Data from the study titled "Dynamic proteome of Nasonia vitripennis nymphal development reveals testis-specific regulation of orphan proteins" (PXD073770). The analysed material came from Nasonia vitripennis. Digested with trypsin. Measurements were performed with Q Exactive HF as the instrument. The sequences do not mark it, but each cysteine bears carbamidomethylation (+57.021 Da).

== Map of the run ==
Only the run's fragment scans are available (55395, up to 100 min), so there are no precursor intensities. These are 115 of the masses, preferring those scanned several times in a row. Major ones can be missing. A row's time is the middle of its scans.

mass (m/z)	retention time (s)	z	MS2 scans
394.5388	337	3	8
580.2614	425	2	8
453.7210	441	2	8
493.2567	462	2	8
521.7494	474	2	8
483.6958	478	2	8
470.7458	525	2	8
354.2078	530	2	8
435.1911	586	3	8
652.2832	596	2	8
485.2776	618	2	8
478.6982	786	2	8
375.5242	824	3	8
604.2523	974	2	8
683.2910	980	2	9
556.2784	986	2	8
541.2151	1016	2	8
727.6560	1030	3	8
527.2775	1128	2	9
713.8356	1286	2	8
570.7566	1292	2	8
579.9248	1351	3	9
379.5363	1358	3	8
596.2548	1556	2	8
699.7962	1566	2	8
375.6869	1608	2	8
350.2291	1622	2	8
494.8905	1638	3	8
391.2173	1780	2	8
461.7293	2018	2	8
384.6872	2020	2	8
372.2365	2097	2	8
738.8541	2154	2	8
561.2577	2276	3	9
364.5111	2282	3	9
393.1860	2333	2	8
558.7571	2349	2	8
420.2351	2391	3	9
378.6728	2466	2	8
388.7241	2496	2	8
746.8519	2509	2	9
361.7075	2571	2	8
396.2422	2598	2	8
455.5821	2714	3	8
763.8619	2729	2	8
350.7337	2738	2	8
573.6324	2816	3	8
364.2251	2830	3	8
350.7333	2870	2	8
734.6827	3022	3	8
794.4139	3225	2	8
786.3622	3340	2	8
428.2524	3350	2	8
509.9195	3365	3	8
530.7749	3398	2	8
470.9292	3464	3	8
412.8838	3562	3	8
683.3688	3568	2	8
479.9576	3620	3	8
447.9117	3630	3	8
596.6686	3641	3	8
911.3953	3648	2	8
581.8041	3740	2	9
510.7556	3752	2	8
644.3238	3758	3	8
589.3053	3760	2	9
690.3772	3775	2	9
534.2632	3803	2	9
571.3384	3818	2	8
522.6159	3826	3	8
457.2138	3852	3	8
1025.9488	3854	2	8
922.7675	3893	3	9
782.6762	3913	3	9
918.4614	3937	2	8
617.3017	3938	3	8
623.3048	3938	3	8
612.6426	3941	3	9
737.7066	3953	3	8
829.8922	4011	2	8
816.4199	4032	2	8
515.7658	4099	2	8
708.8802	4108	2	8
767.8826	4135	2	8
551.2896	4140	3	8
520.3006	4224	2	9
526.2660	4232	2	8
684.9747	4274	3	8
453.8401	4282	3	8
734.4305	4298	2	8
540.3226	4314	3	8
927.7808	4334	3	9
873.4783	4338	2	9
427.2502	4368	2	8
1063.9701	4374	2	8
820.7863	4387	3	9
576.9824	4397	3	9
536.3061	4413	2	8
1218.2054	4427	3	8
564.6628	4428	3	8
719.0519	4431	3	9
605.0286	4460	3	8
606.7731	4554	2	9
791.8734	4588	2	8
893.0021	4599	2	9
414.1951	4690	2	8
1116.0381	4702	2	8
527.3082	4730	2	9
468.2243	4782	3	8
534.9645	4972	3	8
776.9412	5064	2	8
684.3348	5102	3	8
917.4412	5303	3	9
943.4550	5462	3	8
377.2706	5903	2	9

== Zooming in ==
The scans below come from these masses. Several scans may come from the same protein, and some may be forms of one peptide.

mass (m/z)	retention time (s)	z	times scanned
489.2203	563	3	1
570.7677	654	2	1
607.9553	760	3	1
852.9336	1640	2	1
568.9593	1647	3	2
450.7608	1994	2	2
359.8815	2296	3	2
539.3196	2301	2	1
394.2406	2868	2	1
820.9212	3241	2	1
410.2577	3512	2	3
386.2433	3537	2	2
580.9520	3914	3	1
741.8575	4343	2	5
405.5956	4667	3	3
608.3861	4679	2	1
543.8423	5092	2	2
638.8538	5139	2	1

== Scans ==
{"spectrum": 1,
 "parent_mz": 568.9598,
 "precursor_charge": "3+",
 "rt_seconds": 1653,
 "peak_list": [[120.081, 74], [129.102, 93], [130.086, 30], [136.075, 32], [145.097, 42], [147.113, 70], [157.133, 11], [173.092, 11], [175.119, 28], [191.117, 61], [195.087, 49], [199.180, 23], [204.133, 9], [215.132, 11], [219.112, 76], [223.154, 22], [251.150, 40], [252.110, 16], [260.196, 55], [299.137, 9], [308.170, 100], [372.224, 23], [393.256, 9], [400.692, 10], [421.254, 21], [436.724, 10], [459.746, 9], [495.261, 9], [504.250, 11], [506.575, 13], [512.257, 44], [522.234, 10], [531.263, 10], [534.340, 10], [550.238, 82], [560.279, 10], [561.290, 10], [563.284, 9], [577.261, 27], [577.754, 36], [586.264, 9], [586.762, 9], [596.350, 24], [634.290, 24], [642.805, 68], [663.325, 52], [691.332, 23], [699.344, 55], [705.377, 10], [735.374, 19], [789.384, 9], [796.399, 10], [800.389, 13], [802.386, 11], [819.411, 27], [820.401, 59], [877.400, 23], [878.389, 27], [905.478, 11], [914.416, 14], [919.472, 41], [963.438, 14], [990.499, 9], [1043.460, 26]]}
Call: IGHLLQENHICQSR
Estimated probability: 0.99
Could also be: none in contention
Protein: HEAT repeat-containing protein 2 (100124160, A0A7M7LV92)
Identified fragments:
175.12	y1
550.24	y4
663.33	y5
800.39	y6
400.69	y6^2
914.42	y7
1043.46	y8
522.23	y8^2
586.26	y9^2
642.81	y10^2
699.34	y11^2
512.26	y12^3
796.40	y13^2
531.26	y13^3
308.17	b3
421.25	b4
534.34	b5
905.48	b8
577.26	y9-H2O^2
577.75	y9-NH3^2
634.29	y10-NH3^2
393.26	a4
563.28	precursor-NH3^3
586.76	y9^2+i

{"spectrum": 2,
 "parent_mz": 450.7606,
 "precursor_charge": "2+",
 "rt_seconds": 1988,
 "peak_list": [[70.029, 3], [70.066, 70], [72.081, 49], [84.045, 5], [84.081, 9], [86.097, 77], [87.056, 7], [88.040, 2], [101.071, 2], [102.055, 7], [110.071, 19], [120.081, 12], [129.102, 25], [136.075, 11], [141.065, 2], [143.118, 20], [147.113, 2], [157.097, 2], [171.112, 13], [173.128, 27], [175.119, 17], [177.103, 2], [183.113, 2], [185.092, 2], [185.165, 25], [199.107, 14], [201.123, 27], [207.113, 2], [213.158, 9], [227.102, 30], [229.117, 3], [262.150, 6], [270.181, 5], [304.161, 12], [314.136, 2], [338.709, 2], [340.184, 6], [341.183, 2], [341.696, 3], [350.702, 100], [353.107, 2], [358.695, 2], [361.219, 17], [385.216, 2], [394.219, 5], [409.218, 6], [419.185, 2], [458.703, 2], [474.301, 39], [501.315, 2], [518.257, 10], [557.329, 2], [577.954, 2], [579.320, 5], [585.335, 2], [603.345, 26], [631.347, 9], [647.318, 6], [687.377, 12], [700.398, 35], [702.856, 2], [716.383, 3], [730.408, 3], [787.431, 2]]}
Call: ISPEIVSR
Estimated probability: 0.99
Could also be: none in contention
Protein: HEAT repeat-containing protein 2 (100124160, A0A7M7LV92)
Identified fragments:
175.12	y1
262.15	y2
361.22	y3
474.30	y4
603.35	y5
700.40	y6
350.70	y6^2
787.43	y7
394.22	y7^2
201.12	b2
585.34	y5-H2O
341.70	y6-H2O^2
385.22	y7-H2O^2
183.11	b2-H2O
173.13	a2
270.18	a3
157.10	internal-SP-CO
185.09	internal-SP
185.17	internal-IV-CO
199.11	internal-PE-CO
213.16	internal-IV
227.10	internal-PE
314.14	internal-SPE
340.18	internal-PEI
70.07	immonium P
72.08	immonium V
84.05	immonium E-H2O
86.10	immonium L/I
102.06	immonium E

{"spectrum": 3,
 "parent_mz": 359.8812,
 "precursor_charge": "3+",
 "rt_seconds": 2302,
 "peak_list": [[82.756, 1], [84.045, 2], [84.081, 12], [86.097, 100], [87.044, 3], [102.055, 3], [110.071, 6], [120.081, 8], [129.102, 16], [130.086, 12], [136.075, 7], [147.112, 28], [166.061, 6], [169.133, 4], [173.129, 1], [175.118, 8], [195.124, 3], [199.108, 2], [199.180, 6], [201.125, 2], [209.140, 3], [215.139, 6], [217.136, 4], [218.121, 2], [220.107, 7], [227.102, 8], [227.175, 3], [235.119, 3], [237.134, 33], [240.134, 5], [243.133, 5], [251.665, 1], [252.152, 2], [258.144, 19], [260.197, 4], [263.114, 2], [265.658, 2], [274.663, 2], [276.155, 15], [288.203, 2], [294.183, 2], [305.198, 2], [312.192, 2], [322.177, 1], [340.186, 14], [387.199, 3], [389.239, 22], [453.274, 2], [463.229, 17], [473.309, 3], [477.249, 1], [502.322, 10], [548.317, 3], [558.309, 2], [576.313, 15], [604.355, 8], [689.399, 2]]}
Call: VHPELLIEK
Estimated probability: 0.99
Could also be: none in contention
Protein: HEAT repeat-containing protein 2 (100124160, A0A7M7LV92)
Identified fragments:
147.11	y1
276.16	y2
389.24	y3
195.12	y3^2
502.32	y4
251.67	y4^2
237.13	b2
463.23	b4
576.31	b5
689.40	b6
129.10	y1-H2O
130.09	y1-NH3
258.14	y2-H2O
209.14	a2
548.32	a5
199.11	internal-PE-CO
199.18	internal-LL-CO
215.14	internal-EL-CO
227.10	internal-PE
227.18	internal-LL
235.12	internal-HP
243.13	internal-EL
322.18	internal-PEL-H2O
340.19	internal-PEL
84.05	immonium E-H2O
84.08	immonium K-NH3
86.10	immonium L/I
102.06	immonium E
110.07	immonium H

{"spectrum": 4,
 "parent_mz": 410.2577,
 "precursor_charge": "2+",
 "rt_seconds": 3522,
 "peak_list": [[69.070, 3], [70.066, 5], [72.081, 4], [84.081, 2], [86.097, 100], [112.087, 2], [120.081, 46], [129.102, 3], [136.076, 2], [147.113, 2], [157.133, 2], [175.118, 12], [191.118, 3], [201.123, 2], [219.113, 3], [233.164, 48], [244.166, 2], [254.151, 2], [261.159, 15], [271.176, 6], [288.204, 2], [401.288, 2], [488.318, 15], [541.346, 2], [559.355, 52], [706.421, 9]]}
Call: IFASILR
Estimated probability: 0.99
Could also be: none in contention
Protein: HEAT repeat-containing protein 2 (100124160, A0A7M7LV92)
Identified fragments:
175.12	y1
288.20	y2
401.29	y3
488.32	y4
559.36	y5
706.42	y6
261.16	b2
271.18	y2-NH3
541.35	y5-H2O
233.16	a2
191.12	internal-FA-CO
201.12	internal-SI
219.11	internal-FA
86.10	immonium L/I
112.09	immonium R-NH3
120.08	immonium F

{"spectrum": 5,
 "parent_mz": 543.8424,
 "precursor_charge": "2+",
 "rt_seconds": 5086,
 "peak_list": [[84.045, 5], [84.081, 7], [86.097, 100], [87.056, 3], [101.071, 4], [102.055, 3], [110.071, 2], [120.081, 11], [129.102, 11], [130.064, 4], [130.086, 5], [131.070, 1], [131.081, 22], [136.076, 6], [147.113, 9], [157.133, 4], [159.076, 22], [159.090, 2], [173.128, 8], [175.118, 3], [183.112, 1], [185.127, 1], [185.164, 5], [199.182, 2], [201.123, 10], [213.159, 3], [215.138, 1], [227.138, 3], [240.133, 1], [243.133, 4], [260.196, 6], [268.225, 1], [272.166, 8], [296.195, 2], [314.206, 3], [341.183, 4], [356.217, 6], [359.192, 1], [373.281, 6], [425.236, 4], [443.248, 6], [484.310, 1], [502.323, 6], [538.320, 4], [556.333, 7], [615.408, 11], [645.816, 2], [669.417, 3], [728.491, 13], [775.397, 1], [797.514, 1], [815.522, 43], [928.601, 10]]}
Call: SAISLLELLK
Estimated probability: 0.99
Could also be: none in contention
Protein: HEAT repeat-containing protein 2 (100124160, A0A7M7LV92)
Identified fragments:
147.11	y1
260.20	y2
373.28	y3
502.32	y4
615.41	y5
728.49	y6
815.52	y7
928.60	y8
159.08	b2
359.19	b4
129.10	y1-H2O
130.09	y1-NH3
484.31	y4-H2O
797.51	y7-H2O
341.18	b4-H2O
131.08	a2
157.13	internal-AI-CO
173.13	internal-IS-CO
183.11	internal-IS-H2O
185.13	internal-AI
201.12	internal-IS
215.14	internal-LE-CO
243.13	internal-LE
296.20	internal-ISL-H2O
314.21	internal-ISL
356.22	internal-LLE
443.25	internal-SLLE
84.05	immonium E-H2O
84.08	immonium K-NH3
86.10	immonium L/I
102.06	immonium E

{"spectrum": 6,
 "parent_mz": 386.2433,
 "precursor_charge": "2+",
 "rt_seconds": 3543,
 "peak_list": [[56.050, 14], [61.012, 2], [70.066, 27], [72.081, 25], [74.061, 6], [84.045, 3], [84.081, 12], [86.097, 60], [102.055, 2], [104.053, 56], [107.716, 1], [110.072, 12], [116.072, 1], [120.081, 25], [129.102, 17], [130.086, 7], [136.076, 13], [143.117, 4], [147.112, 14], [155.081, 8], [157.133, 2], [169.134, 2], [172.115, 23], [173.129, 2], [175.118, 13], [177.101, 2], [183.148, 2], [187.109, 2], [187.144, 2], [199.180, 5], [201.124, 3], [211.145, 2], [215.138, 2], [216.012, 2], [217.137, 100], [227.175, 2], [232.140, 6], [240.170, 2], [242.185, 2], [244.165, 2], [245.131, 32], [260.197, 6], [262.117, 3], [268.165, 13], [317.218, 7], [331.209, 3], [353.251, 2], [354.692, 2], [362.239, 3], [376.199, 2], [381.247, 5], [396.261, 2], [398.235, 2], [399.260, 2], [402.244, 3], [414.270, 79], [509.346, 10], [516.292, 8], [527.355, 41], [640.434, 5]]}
Call: MIIPGLK
Estimated probability: 0.99
Could also be: none in contention
Protein: HEAT repeat-containing protein 2 (100124160, A0A7M7LV92)
Identified fragments:
147.11	y1
260.20	y2
317.22	y3
414.27	y4
527.36	y5
640.43	y6
245.13	b2
129.10	y1-H2O
130.09	y1-NH3
242.19	y2-H2O
396.26	y4-H2O
217.14	a2
155.08	internal-PG
183.15	internal-IP-CO
199.18	internal-II-CO
211.15	internal-IP
227.18	internal-II
268.17	internal-IPG
381.25	internal-IIPG
70.07	immonium P
84.08	immonium K-NH3
86.10	immonium L/I
104.05	immonium M

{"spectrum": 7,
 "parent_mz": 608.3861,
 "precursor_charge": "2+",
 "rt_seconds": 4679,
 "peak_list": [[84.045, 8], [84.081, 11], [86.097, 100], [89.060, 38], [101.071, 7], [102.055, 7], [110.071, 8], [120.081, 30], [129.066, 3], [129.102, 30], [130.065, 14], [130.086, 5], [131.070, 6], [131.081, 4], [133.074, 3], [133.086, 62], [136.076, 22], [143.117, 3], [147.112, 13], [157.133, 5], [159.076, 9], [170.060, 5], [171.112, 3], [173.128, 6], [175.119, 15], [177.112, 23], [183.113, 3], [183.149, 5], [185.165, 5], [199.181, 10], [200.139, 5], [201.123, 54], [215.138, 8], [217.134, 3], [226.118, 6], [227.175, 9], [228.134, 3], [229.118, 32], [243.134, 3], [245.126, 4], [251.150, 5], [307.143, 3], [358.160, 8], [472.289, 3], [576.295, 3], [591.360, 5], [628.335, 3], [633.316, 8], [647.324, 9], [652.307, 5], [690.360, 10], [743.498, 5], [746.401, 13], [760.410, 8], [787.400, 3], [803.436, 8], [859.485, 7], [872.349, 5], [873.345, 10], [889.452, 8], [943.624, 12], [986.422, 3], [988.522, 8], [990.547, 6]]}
Call: unknown

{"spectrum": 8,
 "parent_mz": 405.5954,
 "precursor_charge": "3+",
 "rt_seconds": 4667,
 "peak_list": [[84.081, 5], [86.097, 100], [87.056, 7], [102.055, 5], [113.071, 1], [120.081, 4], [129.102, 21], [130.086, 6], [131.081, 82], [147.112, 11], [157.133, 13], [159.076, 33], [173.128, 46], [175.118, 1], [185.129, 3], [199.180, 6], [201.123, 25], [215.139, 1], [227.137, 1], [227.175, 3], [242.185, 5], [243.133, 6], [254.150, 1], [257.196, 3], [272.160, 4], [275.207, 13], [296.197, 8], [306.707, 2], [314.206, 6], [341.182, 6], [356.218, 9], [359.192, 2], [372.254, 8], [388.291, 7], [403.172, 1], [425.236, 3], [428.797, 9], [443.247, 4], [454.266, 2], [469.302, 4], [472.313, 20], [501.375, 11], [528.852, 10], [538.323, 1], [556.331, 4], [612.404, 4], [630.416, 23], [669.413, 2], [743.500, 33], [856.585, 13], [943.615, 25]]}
Compared with scan 5, the neutral mass is about 128.09 Da heavier. Shared peaks include scan 5's b2, b4 and y1. Shifted by that mass: scan 5's y2 to 388.29 (y3 here), y3 to 501.38 (y4 here), y4 to 630.42 (y5 here), y5 to 743.50 (y6 here), y6 to 856.59 (y7 here).
Call: SAISLLELLKK
Estimated probability: 0.99
Could also be: none in contention
Protein: HEAT repeat-containing protein 2 (100124160, A0A7M7LV92)
Identified fragments:
147.11	y1
275.21	y2
388.29	y3
501.38	y4
630.42	y5
743.50	y6
372.25	y6^2
856.59	y7
428.80	y7^2
943.62	y8
472.31	y8^2
528.85	y9^2
159.08	b2
272.16	b3
359.19	b4
129.10	y1-H2O
130.09	y1-NH3
257.20	y2-H2O
612.40	y5-H2O
306.71	y5-H2O^2
254.15	b3-H2O
341.18	b4-H2O
454.27	b5-H2O
131.08	a2
157.13	internal-AI-CO
173.13	internal-IS-CO
185.13	internal-AI
199.18	internal-LL-CO
201.12	internal-IS
215.14	internal-LE-CO
227.18	internal-LL
242.19	internal-LK
243.13	internal-LE
296.20	internal-ISL-H2O
314.21	internal-ISL
356.22	internal-LLE
443.25	internal-SLLE
469.30	internal-LLEL
84.08	immonium K-NH3
86.10	immonium L/I
102.06	immonium E

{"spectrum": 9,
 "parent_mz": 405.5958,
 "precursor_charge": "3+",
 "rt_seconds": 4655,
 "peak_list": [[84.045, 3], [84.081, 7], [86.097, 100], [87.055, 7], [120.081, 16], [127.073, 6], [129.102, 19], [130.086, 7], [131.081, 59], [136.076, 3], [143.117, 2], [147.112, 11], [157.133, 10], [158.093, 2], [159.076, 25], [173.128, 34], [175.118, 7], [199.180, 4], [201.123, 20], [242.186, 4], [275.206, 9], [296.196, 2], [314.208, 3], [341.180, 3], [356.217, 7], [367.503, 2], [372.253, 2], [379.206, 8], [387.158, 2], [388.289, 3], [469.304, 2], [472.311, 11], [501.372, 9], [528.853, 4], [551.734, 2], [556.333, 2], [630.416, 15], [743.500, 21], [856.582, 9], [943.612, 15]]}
The same precursor as scan 8 and at about the same time. The peaks in common include that scan's y4, y5, y6, y6^2, y7, y8, y8^2 and y9^2.
Call: SAISLLELLKK
Estimated probability: 0.99
Could also be: none in contention
Protein: HEAT repeat-containing protein 2 (100124160, A0A7M7LV92)
Identified fragments:
147.11	y1
275.21	y2
388.29	y3
501.37	y4
630.42	y5
743.50	y6
372.25	y6^2
856.58	y7
943.61	y8
472.31	y8^2
528.85	y9^2
159.08	b2
129.10	y1-H2O
130.09	y1-NH3
341.18	b4-H2O
131.08	a2
173.13	internal-IS-CO
201.12	internal-IS
242.19	internal-LK
296.20	internal-ISL-H2O
314.21	internal-ISL
356.22	internal-LLE
84.05	immonium E-H2O
84.08	immonium K-NH3
86.10	immonium L/I

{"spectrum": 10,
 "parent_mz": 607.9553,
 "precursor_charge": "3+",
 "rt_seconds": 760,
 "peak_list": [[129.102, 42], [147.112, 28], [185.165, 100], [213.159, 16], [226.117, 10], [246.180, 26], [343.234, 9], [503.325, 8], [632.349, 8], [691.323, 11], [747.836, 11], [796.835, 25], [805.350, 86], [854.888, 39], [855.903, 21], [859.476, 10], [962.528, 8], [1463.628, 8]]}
Call: IVDNCEESDKEKEVK
Estimated probability: 0.99
Could also be: none in contention
Protein: HEAT repeat-containing protein 2 (100124160, A0A7M7LV92)
Identified fragments:
147.11	y1
246.18	y2
503.33	y4
632.35	y5
962.53	y8
747.84	y12^2
805.35	y13^2
854.89	y14^2
213.16	b2
129.10	y1-H2O
796.84	y13-NH3^2
185.17	a2

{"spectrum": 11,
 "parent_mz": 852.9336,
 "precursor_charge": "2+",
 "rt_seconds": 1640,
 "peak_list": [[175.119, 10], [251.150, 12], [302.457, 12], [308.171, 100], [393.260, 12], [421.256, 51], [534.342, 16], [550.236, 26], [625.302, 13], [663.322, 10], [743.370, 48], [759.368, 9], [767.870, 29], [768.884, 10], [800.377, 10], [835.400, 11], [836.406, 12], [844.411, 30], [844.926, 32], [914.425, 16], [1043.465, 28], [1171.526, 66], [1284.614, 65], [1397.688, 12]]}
The same neutral mass as scan 1, at another charge and at about the same time. Shared peaks include scan 1's b4, b5, y1, y4, y5, y6, y7 and y8.
Call: IGHLLQENHICQSR
Estimated probability: 0.99
Could also be: none in contention
Protein: HEAT repeat-containing protein 2 (100124160, A0A7M7LV92)
Identified fragments:
175.12	y1
550.24	y4
663.32	y5
800.38	y6
914.43	y7
1043.47	y8
1171.53	y9
1284.61	y10
1397.69	y11
767.87	y12^2
308.17	b3
421.26	b4
534.34	b5
759.37	y12-NH3^2
393.26	a4
844.41	precursor-NH3^2
251.15	internal-HL

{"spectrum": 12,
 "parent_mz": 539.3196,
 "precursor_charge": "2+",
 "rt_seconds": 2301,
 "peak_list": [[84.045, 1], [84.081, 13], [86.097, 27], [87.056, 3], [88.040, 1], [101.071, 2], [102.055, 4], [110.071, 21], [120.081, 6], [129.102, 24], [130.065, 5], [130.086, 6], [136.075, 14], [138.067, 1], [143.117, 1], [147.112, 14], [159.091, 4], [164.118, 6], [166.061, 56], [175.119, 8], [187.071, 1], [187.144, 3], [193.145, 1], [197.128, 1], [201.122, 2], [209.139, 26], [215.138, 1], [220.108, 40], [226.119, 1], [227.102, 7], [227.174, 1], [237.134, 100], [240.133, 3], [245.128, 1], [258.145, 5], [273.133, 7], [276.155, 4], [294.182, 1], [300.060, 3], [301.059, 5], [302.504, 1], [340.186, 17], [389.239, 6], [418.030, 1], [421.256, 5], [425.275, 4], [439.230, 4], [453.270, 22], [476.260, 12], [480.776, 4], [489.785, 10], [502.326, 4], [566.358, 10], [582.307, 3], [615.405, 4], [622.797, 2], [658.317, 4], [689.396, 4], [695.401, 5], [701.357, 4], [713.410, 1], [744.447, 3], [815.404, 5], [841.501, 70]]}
The same neutral mass as scan 3, at another charge and at about the same time. Recurring here: scan 3's b2, b6, y1, y2, y3 and y4.
Call: VHPELLIEK
Estimated probability: 0.99
Could also be: none in contention
Protein: HEAT repeat-containing protein 2 (100124160, A0A7M7LV92)
Identified fragments:
147.11	y1
276.16	y2
389.24	y3
502.33	y4
615.41	y5
744.45	y6
841.50	y7
421.26	y7^2
489.79	y8^2
237.13	b2
689.40	b6
129.10	y1-H2O
130.09	y1-NH3
258.15	y2-H2O
480.78	y8-H2O^2
209.14	a2
227.10	internal-PE
227.17	internal-LL
340.19	internal-PEL
453.27	internal-PELL
566.36	internal-PELLI
695.40	internal-PELLIE
84.05	immonium E-H2O
84.08	immonium K-NH3
86.10	immonium L/I
102.06	immonium E
110.07	immonium H

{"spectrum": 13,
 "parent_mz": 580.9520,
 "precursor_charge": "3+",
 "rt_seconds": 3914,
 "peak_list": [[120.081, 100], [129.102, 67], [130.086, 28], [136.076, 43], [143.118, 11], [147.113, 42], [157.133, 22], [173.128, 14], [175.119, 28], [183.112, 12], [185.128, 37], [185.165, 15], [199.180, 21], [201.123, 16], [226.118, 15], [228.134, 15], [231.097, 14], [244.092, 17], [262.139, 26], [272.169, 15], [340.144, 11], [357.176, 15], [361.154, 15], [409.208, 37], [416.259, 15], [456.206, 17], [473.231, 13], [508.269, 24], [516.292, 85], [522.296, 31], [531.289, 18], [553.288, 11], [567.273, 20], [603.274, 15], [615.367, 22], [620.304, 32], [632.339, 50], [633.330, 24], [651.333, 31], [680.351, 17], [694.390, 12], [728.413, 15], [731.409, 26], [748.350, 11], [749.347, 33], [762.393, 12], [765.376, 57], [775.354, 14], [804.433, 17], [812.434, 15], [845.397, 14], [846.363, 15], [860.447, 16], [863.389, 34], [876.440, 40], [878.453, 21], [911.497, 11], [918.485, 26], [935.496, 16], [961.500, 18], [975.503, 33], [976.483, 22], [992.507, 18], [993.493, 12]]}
Call: KTENFENLNELFDK
Estimated probability: 0.99
Could also be: none in contention
Protein: HEAT repeat-containing protein 2 (100124160, A0A7M7LV92)
Identified fragments:
147.11	y1
262.14	y2
409.21	y3
522.30	y4
651.33	y5
765.38	y6
878.45	y7
992.51	y8
473.23	b4
620.30	b5
749.35	b6
863.39	b7
976.48	b8
129.10	y1-H2O
130.09	y1-NH3
633.33	y5-H2O
748.35	y6-NH3
860.45	y7-H2O
456.21	b4-NH3
603.27	b5-NH3
846.36	b7-NH3
357.18	internal-ENL
120.08	immonium F

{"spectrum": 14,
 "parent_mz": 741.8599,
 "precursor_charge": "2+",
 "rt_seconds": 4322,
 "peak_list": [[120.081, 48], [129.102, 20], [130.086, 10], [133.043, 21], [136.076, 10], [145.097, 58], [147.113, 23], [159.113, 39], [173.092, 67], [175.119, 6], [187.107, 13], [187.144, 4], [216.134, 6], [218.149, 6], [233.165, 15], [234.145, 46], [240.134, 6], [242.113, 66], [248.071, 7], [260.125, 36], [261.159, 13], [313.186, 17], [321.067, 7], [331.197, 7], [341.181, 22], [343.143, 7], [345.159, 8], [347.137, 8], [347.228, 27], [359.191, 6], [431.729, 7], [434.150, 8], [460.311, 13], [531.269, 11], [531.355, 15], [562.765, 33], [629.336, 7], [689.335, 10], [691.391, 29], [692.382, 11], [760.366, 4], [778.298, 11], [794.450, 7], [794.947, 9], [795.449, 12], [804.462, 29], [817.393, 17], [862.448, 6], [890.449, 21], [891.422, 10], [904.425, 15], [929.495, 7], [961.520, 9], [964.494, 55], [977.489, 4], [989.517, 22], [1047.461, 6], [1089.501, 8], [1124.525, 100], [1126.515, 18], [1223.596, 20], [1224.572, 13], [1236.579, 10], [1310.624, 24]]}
Call: TASVCCLCALLSK
Estimated probability: 0.99
Could also be: none in contention
Protein: HEAT repeat-containing protein 2 (100124160, A0A7M7LV92)
Identified fragments:
147.11	y1
234.15	y2
347.23	y3
460.31	y4
531.36	y5
804.46	y7
964.49	y8
1124.53	y9
562.77	y9^2
1223.60	y10
1310.62	y11
173.09	b2
260.13	b3
359.19	b4
129.10	y1-H2O
130.09	y1-NH3
216.13	y2-H2O
242.11	b3-H2O
341.18	b4-H2O
145.10	a2
331.20	a4
159.11	internal-SV-CO
187.11	internal-SV
321.07	internal-CC
345.16	internal-LCA
347.14	internal-SVC
434.15	internal-CCL
133.04	immonium C(cam)
Probably co-isolated: LFRPDNFVFGQSGAGNNWAK (3+), giving y2 218.15, b2 261.16, b5 629.34, y6 689.34, y8 817.39, b7 890.45, y9 904.43, b8 989.52, y11 1089.50, y12 1236.58

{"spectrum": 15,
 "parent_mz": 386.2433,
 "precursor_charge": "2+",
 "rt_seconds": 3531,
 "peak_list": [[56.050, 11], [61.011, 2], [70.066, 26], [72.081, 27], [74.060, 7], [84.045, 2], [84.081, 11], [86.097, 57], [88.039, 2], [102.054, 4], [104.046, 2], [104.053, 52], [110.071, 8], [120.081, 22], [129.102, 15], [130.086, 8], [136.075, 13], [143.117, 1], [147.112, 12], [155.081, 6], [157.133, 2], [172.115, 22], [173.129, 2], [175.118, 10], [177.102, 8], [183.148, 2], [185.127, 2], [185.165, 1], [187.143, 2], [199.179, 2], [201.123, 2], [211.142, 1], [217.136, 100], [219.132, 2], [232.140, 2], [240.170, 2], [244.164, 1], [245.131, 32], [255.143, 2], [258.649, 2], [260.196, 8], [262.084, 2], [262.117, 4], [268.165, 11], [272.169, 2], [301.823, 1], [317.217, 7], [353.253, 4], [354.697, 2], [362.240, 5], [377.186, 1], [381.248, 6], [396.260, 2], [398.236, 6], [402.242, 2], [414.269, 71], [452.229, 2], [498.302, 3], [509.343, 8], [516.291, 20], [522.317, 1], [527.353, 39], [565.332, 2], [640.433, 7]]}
Same precursor as scan 6 and at about the same time. The peaks in common include that scan's b2, y1, y2, y3, y4, y5 and y6.
Call: MIIPGLK
Estimated probability: 0.99
Could also be: none in contention
Protein: HEAT repeat-containing protein 2 (100124160, A0A7M7LV92)
Identified fragments:
147.11	y1
260.20	y2
317.22	y3
414.27	y4
527.35	y5
640.43	y6
245.13	b2
129.10	y1-H2O
130.09	y1-NH3
396.26	y4-H2O
217.14	a2
155.08	internal-PG
183.15	internal-IP-CO
211.14	internal-IP
268.17	internal-IPG
381.25	internal-IIPG
70.07	immonium P
84.08	immonium K-NH3
86.10	immonium L/I
104.05	immonium M

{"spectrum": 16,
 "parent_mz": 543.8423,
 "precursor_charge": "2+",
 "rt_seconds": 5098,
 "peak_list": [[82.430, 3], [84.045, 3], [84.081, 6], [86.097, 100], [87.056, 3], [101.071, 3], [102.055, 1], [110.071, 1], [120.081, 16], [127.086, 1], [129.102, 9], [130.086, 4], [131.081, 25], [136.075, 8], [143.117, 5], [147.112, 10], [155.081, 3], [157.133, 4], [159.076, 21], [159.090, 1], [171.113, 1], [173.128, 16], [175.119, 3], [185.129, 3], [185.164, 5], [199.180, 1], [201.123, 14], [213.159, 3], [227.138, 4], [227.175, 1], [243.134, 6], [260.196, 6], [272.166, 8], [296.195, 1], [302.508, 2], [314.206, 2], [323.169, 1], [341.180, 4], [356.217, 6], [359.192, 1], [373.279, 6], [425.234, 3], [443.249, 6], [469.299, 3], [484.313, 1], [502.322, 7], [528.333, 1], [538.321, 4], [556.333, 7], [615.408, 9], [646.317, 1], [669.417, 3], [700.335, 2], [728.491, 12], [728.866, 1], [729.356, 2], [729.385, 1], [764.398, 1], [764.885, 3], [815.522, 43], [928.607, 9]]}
Same precursor as scan 5 and at about the same time. The peaks in common include scan 5's y1, y2, y3, y4, y5, y6, y7 and y8.
Call: SAISLLELLK
Estimated probability: 0.99
Could also be: none in contention
Protein: HEAT repeat-containing protein 2 (100124160, A0A7M7LV92)
Identified fragments:
147.11	y1
260.20	y2
373.28	y3
502.32	y4
615.41	y5
728.49	y6
815.52	y7
928.61	y8
159.08	b2
359.19	b4
129.10	y1-H2O
130.09	y1-NH3
484.31	y4-H2O
341.18	b4-H2O
131.08	a2
157.13	internal-AI-CO
173.13	internal-IS-CO
185.13	internal-AI
199.18	internal-LL-CO
201.12	internal-IS
227.18	internal-LL
243.13	internal-LE
296.20	internal-ISL-H2O
314.21	internal-ISL
356.22	internal-LLE
443.25	internal-SLLE
469.30	internal-LLEL
84.05	immonium E-H2O
84.08	immonium K-NH3
86.10	immonium L/I
102.06	immonium E

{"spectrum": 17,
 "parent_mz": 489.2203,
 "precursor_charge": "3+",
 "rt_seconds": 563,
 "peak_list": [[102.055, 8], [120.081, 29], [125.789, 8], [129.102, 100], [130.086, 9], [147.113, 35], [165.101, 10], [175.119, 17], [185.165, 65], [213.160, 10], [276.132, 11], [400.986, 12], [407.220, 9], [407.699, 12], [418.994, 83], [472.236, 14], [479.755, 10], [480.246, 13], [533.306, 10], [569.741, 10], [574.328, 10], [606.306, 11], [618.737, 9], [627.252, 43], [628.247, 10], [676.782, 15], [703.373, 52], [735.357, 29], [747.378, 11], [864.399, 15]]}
Against scan 10, this peptide measures about 356.20 Da lighter. Recurring here: scan 10's b2 and y1. Shifted by that mass, divided by the ion's charge: scan 10's y12^2 to 569.74 (y9^2 here), y13^2 to 627.25 (y10^2 here), y14^2 to 676.78 (y11^2 here).
Call: IVDNCEESDKEK
Estimated probability: 0.99
Could also be: none in contention
Protein: HEAT repeat-containing protein 2 (100124160, A0A7M7LV92)
Identified fragments:
147.11	y1
606.31	y5
735.36	y6
864.40	y7
569.74	y9^2
627.25	y10^2
676.78	y11^2
213.16	b2
129.10	y1-H2O
130.09	y1-NH3
618.74	y10-NH3^2
185.17	a2
102.06	immonium E

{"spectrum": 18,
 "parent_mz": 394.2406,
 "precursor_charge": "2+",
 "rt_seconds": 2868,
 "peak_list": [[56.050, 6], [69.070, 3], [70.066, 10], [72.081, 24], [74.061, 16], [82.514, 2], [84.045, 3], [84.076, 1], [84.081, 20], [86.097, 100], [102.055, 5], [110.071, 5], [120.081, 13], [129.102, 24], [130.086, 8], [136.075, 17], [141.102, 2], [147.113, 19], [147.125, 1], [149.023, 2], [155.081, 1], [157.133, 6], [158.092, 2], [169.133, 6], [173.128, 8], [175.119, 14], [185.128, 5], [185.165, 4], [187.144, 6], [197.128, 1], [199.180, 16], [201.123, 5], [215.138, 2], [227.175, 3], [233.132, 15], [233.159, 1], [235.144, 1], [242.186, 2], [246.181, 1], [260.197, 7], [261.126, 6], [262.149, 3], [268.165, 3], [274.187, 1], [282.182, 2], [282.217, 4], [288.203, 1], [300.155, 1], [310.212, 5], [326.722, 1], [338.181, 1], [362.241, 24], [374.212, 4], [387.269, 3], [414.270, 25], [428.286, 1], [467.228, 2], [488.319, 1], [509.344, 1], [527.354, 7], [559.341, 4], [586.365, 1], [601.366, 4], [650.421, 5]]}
Compared with scan 6, this peptide measures about 15.99 Da heavier. Shared peaks include scan 6's y1, y2, y4 and y5. Shifted by that mass: that scan's b2 to 261.13.
Call: M(ox)IIPGLK
Estimated probability: 0.95
Could also be: none in contention
Protein: HEAT repeat-containing protein 2 (100124160, A0A7M7LV92)
Identified fragments:
147.11	y1
260.20	y2
414.27	y4
527.35	y5
261.13	b2
374.21	b3
129.10	y1-H2O
130.09	y1-NH3
242.19	y2-H2O
197.13	b2-CH4SO
310.21	b3-CH4SO
233.13	a2
362.24	precursor-CH4SO^2
268.17	internal-IPG
70.07	immonium P
84.08	immonium K-NH3
86.10	immonium L/I

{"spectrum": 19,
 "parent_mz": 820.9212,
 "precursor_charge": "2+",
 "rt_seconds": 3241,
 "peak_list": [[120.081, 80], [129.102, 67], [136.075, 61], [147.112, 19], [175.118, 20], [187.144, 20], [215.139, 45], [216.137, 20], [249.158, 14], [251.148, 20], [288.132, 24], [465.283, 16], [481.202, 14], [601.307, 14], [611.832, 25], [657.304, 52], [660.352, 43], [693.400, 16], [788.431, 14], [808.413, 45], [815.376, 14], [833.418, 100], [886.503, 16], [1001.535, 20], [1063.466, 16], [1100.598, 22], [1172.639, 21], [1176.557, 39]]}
Call: TLIHLDDPGEQFQK
Estimated probability: 0.99
Could also be: none in contention
Protein: HEAT repeat-containing protein 2 (100124160, A0A7M7LV92)
Identified fragments:
147.11	y1
833.42	y7
1063.47	y9
1176.56	y10
657.30	y11^2
215.14	b2
465.28	b4
693.40	b6
808.41	b7
129.10	y1-H2O
601.31	b11-H2O^2
187.14	a2
251.15	internal-IH
481.20	internal-HLDD
120.08	immonium F

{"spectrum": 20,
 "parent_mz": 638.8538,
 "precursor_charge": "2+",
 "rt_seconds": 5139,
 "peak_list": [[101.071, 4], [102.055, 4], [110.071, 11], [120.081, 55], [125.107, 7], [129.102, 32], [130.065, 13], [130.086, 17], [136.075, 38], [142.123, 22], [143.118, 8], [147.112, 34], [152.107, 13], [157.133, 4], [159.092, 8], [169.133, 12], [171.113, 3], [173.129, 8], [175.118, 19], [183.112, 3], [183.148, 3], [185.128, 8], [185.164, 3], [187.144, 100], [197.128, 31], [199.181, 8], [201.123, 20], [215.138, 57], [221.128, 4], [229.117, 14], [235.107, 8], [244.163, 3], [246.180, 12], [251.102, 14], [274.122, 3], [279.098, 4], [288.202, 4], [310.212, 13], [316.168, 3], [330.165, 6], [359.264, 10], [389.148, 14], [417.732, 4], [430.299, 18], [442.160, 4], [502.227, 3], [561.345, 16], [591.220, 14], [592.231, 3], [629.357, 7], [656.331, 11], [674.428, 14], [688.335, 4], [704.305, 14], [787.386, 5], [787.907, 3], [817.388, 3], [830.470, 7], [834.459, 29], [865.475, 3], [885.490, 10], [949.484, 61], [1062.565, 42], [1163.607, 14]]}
Call: LTLDCLMALVK
Estimated probability: 0.99
Could also be: none in contention
Protein: HEAT repeat-containing protein 2 (100124160, A0A7M7LV92)
Identified fragments:
147.11	y1
246.18	y2
359.26	y3
430.30	y4
561.35	y5
674.43	y6
834.46	y7
417.73	y7^2
949.48	y8
1062.57	y9
1163.61	y10
215.14	b2
129.10	y1-H2O
130.09	y1-NH3
197.13	b2-H2O
310.21	b3-H2O
187.14	a2
157.13	internal-AL-CO
185.13	internal-AL
201.12	internal-LD-CO
229.12	internal-LD
274.12	internal-CL
316.17	internal-LMA
330.17	internal-TLD
389.15	internal-LDC

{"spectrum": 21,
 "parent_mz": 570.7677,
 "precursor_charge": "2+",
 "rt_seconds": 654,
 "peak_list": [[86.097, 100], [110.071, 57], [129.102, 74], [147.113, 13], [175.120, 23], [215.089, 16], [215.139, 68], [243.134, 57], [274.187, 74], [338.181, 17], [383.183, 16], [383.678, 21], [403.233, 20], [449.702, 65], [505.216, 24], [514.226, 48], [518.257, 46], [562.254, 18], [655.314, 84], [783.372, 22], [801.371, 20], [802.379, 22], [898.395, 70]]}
Call: LEDQHDEVR
Estimated probability: 0.99
Could also be: none in contention
Protein: HEAT repeat-containing protein 2 (100124160, A0A7M7LV92)
Identified fragments:
175.12	y1
274.19	y2
403.23	y3
518.26	y4
655.31	y5
783.37	y6
898.40	y7
449.70	y7^2
514.23	y8^2
243.13	b2
383.18	y6-H2O^2
383.68	y6-NH3^2
505.22	y8-H2O^2
215.14	a2
562.25	precursor-NH3^2
86.10	immonium L/I
110.07	immonium H

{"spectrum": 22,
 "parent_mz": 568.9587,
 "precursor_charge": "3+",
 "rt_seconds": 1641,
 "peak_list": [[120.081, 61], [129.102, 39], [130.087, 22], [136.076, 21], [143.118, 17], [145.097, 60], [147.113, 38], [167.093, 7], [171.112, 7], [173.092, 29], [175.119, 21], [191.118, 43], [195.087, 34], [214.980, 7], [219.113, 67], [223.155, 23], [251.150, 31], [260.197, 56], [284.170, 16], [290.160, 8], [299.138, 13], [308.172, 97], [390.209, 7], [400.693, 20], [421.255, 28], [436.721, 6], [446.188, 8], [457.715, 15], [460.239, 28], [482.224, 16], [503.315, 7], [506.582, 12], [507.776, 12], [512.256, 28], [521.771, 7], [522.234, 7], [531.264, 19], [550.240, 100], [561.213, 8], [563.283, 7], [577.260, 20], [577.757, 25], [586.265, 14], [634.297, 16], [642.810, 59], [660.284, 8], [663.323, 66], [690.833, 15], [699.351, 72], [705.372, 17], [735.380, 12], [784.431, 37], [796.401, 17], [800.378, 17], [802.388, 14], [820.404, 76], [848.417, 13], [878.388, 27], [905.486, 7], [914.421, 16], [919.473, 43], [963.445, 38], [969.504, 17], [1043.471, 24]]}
Same neutral mass as scan 11, at another charge and at about the same time. Recurring here: scan 11's b3, b4, y1, y4, y5, y6, y7 and y8.
Call: IGHLLQENHICQSR
Estimated probability: 0.99
Could also be: none in contention
Protein: HEAT repeat-containing protein 2 (100124160, A0A7M7LV92)
Identified fragments:
175.12	y1
390.21	y3
550.24	y4
663.32	y5
800.38	y6
400.69	y6^2
914.42	y7
457.72	y7^2
1043.47	y8
522.23	y8^2
586.27	y9^2
642.81	y10^2
699.35	y11^2
512.26	y12^3
796.40	y13^2
531.26	y13^3
171.11	b2
308.17	b3
421.26	b4
905.49	b8
521.77	b9^2
577.26	y9-H2O^2
577.76	y9-NH3^2
634.30	y10-NH3^2
690.83	y11-NH3^2
290.16	b3-H2O
143.12	a2
563.28	precursor-NH3^3
167.09	internal-GH-CO
195.09	internal-GH
223.16	internal-HL-CO
251.15	internal-HL

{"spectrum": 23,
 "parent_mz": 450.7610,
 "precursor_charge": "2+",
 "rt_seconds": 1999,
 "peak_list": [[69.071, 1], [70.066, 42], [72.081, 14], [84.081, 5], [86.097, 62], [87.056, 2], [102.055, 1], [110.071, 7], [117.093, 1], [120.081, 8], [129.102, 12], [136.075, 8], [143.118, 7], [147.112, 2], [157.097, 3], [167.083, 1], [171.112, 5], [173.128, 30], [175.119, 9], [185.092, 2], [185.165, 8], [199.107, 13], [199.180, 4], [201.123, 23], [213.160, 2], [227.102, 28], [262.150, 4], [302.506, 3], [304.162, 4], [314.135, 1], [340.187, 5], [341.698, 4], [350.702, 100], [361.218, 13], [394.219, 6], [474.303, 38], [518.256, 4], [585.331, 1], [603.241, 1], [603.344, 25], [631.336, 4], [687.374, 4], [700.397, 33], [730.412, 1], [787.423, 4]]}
The same precursor as scan 2 and at about the same time. Recurring here: that scan's y2, y3, y4, y5, y6, y6^2, y7 and y7^2.
Call: ISPEIVSR
Estimated probability: 0.99
Could also be: none in contention
Protein: HEAT repeat-containing protein 2 (100124160, A0A7M7LV92)
Identified fragments:
175.12	y1
262.15	y2
361.22	y3
474.30	y4
603.34	y5
700.40	y6
350.70	y6^2
787.42	y7
394.22	y7^2
201.12	b2
585.33	y5-H2O
341.70	y6-H2O^2
173.13	a2
157.10	internal-SP-CO
185.09	internal-SP
185.17	internal-IV-CO
199.11	internal-PE-CO
213.16	internal-IV
227.10	internal-PE
314.14	internal-SPE
340.19	internal-PEI
70.07	immonium P
72.08	immonium V
86.10	immonium L/I
102.06	immonium E

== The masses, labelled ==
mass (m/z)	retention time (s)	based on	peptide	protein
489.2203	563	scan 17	IVDNCEESDKEK	HEAT repeat-containing protein 2 (A0A7M7LV92)
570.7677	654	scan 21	LEDQHDEVR	HEAT repeat-containing protein 2 (A0A7M7LV92)
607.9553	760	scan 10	IVDNCEESDKEKEVK	HEAT repeat-containing protein 2 (A0A7M7LV92)
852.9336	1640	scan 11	IGHLLQENHICQSR	HEAT repeat-containing protein 2 (A0A7M7LV92)
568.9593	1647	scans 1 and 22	IGHLLQENHICQSR	HEAT repeat-containing protein 2 (A0A7M7LV92)
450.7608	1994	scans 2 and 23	ISPEIVSR	HEAT repeat-containing protein 2 (A0A7M7LV92)
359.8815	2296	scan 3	VHPELLIEK	HEAT repeat-containing protein 2 (A0A7M7LV92)
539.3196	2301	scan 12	VHPELLIEK	HEAT repeat-containing protein 2 (A0A7M7LV92)
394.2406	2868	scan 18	M(ox)IIPGLK	HEAT repeat-containing protein 2 (A0A7M7LV92)
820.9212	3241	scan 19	TLIHLDDPGEQFQK	HEAT repeat-containing protein 2 (A0A7M7LV92)
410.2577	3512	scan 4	IFASILR	HEAT repeat-containing protein 2 (A0A7M7LV92)
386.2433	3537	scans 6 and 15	MIIPGLK	HEAT repeat-containing protein 2 (A0A7M7LV92)
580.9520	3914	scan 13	KTENFENLNELFDK	HEAT repeat-containing protein 2 (A0A7M7LV92)
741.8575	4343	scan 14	TASVCCLCALLSK	HEAT repeat-containing protein 2 (A0A7M7LV92)
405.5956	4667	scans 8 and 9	SAISLLELLKK	HEAT repeat-containing protein 2 (A0A7M7LV92)
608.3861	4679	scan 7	unlabelled	-
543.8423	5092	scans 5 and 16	SAISLLELLK	HEAT repeat-containing protein 2 (A0A7M7LV92)
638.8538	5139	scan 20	LTLDCLMALVK	HEAT repeat-containing protein 2 (A0A7M7LV92)

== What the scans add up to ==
- Scans 1, 2, 3, 4, 5, 6, 8, 9, 10, 11, 12, 13, 14, 15, 16, 17, 18, 19, 20, 21, 22 and 23: 14 peptides of HEAT repeat-containing protein 2 (100124160, A0A7M7LV92). These scans cover residues 430-436, 450-463, 512-535, 633-639, 651-678, 738-754 and 788-821 of its 854 residues.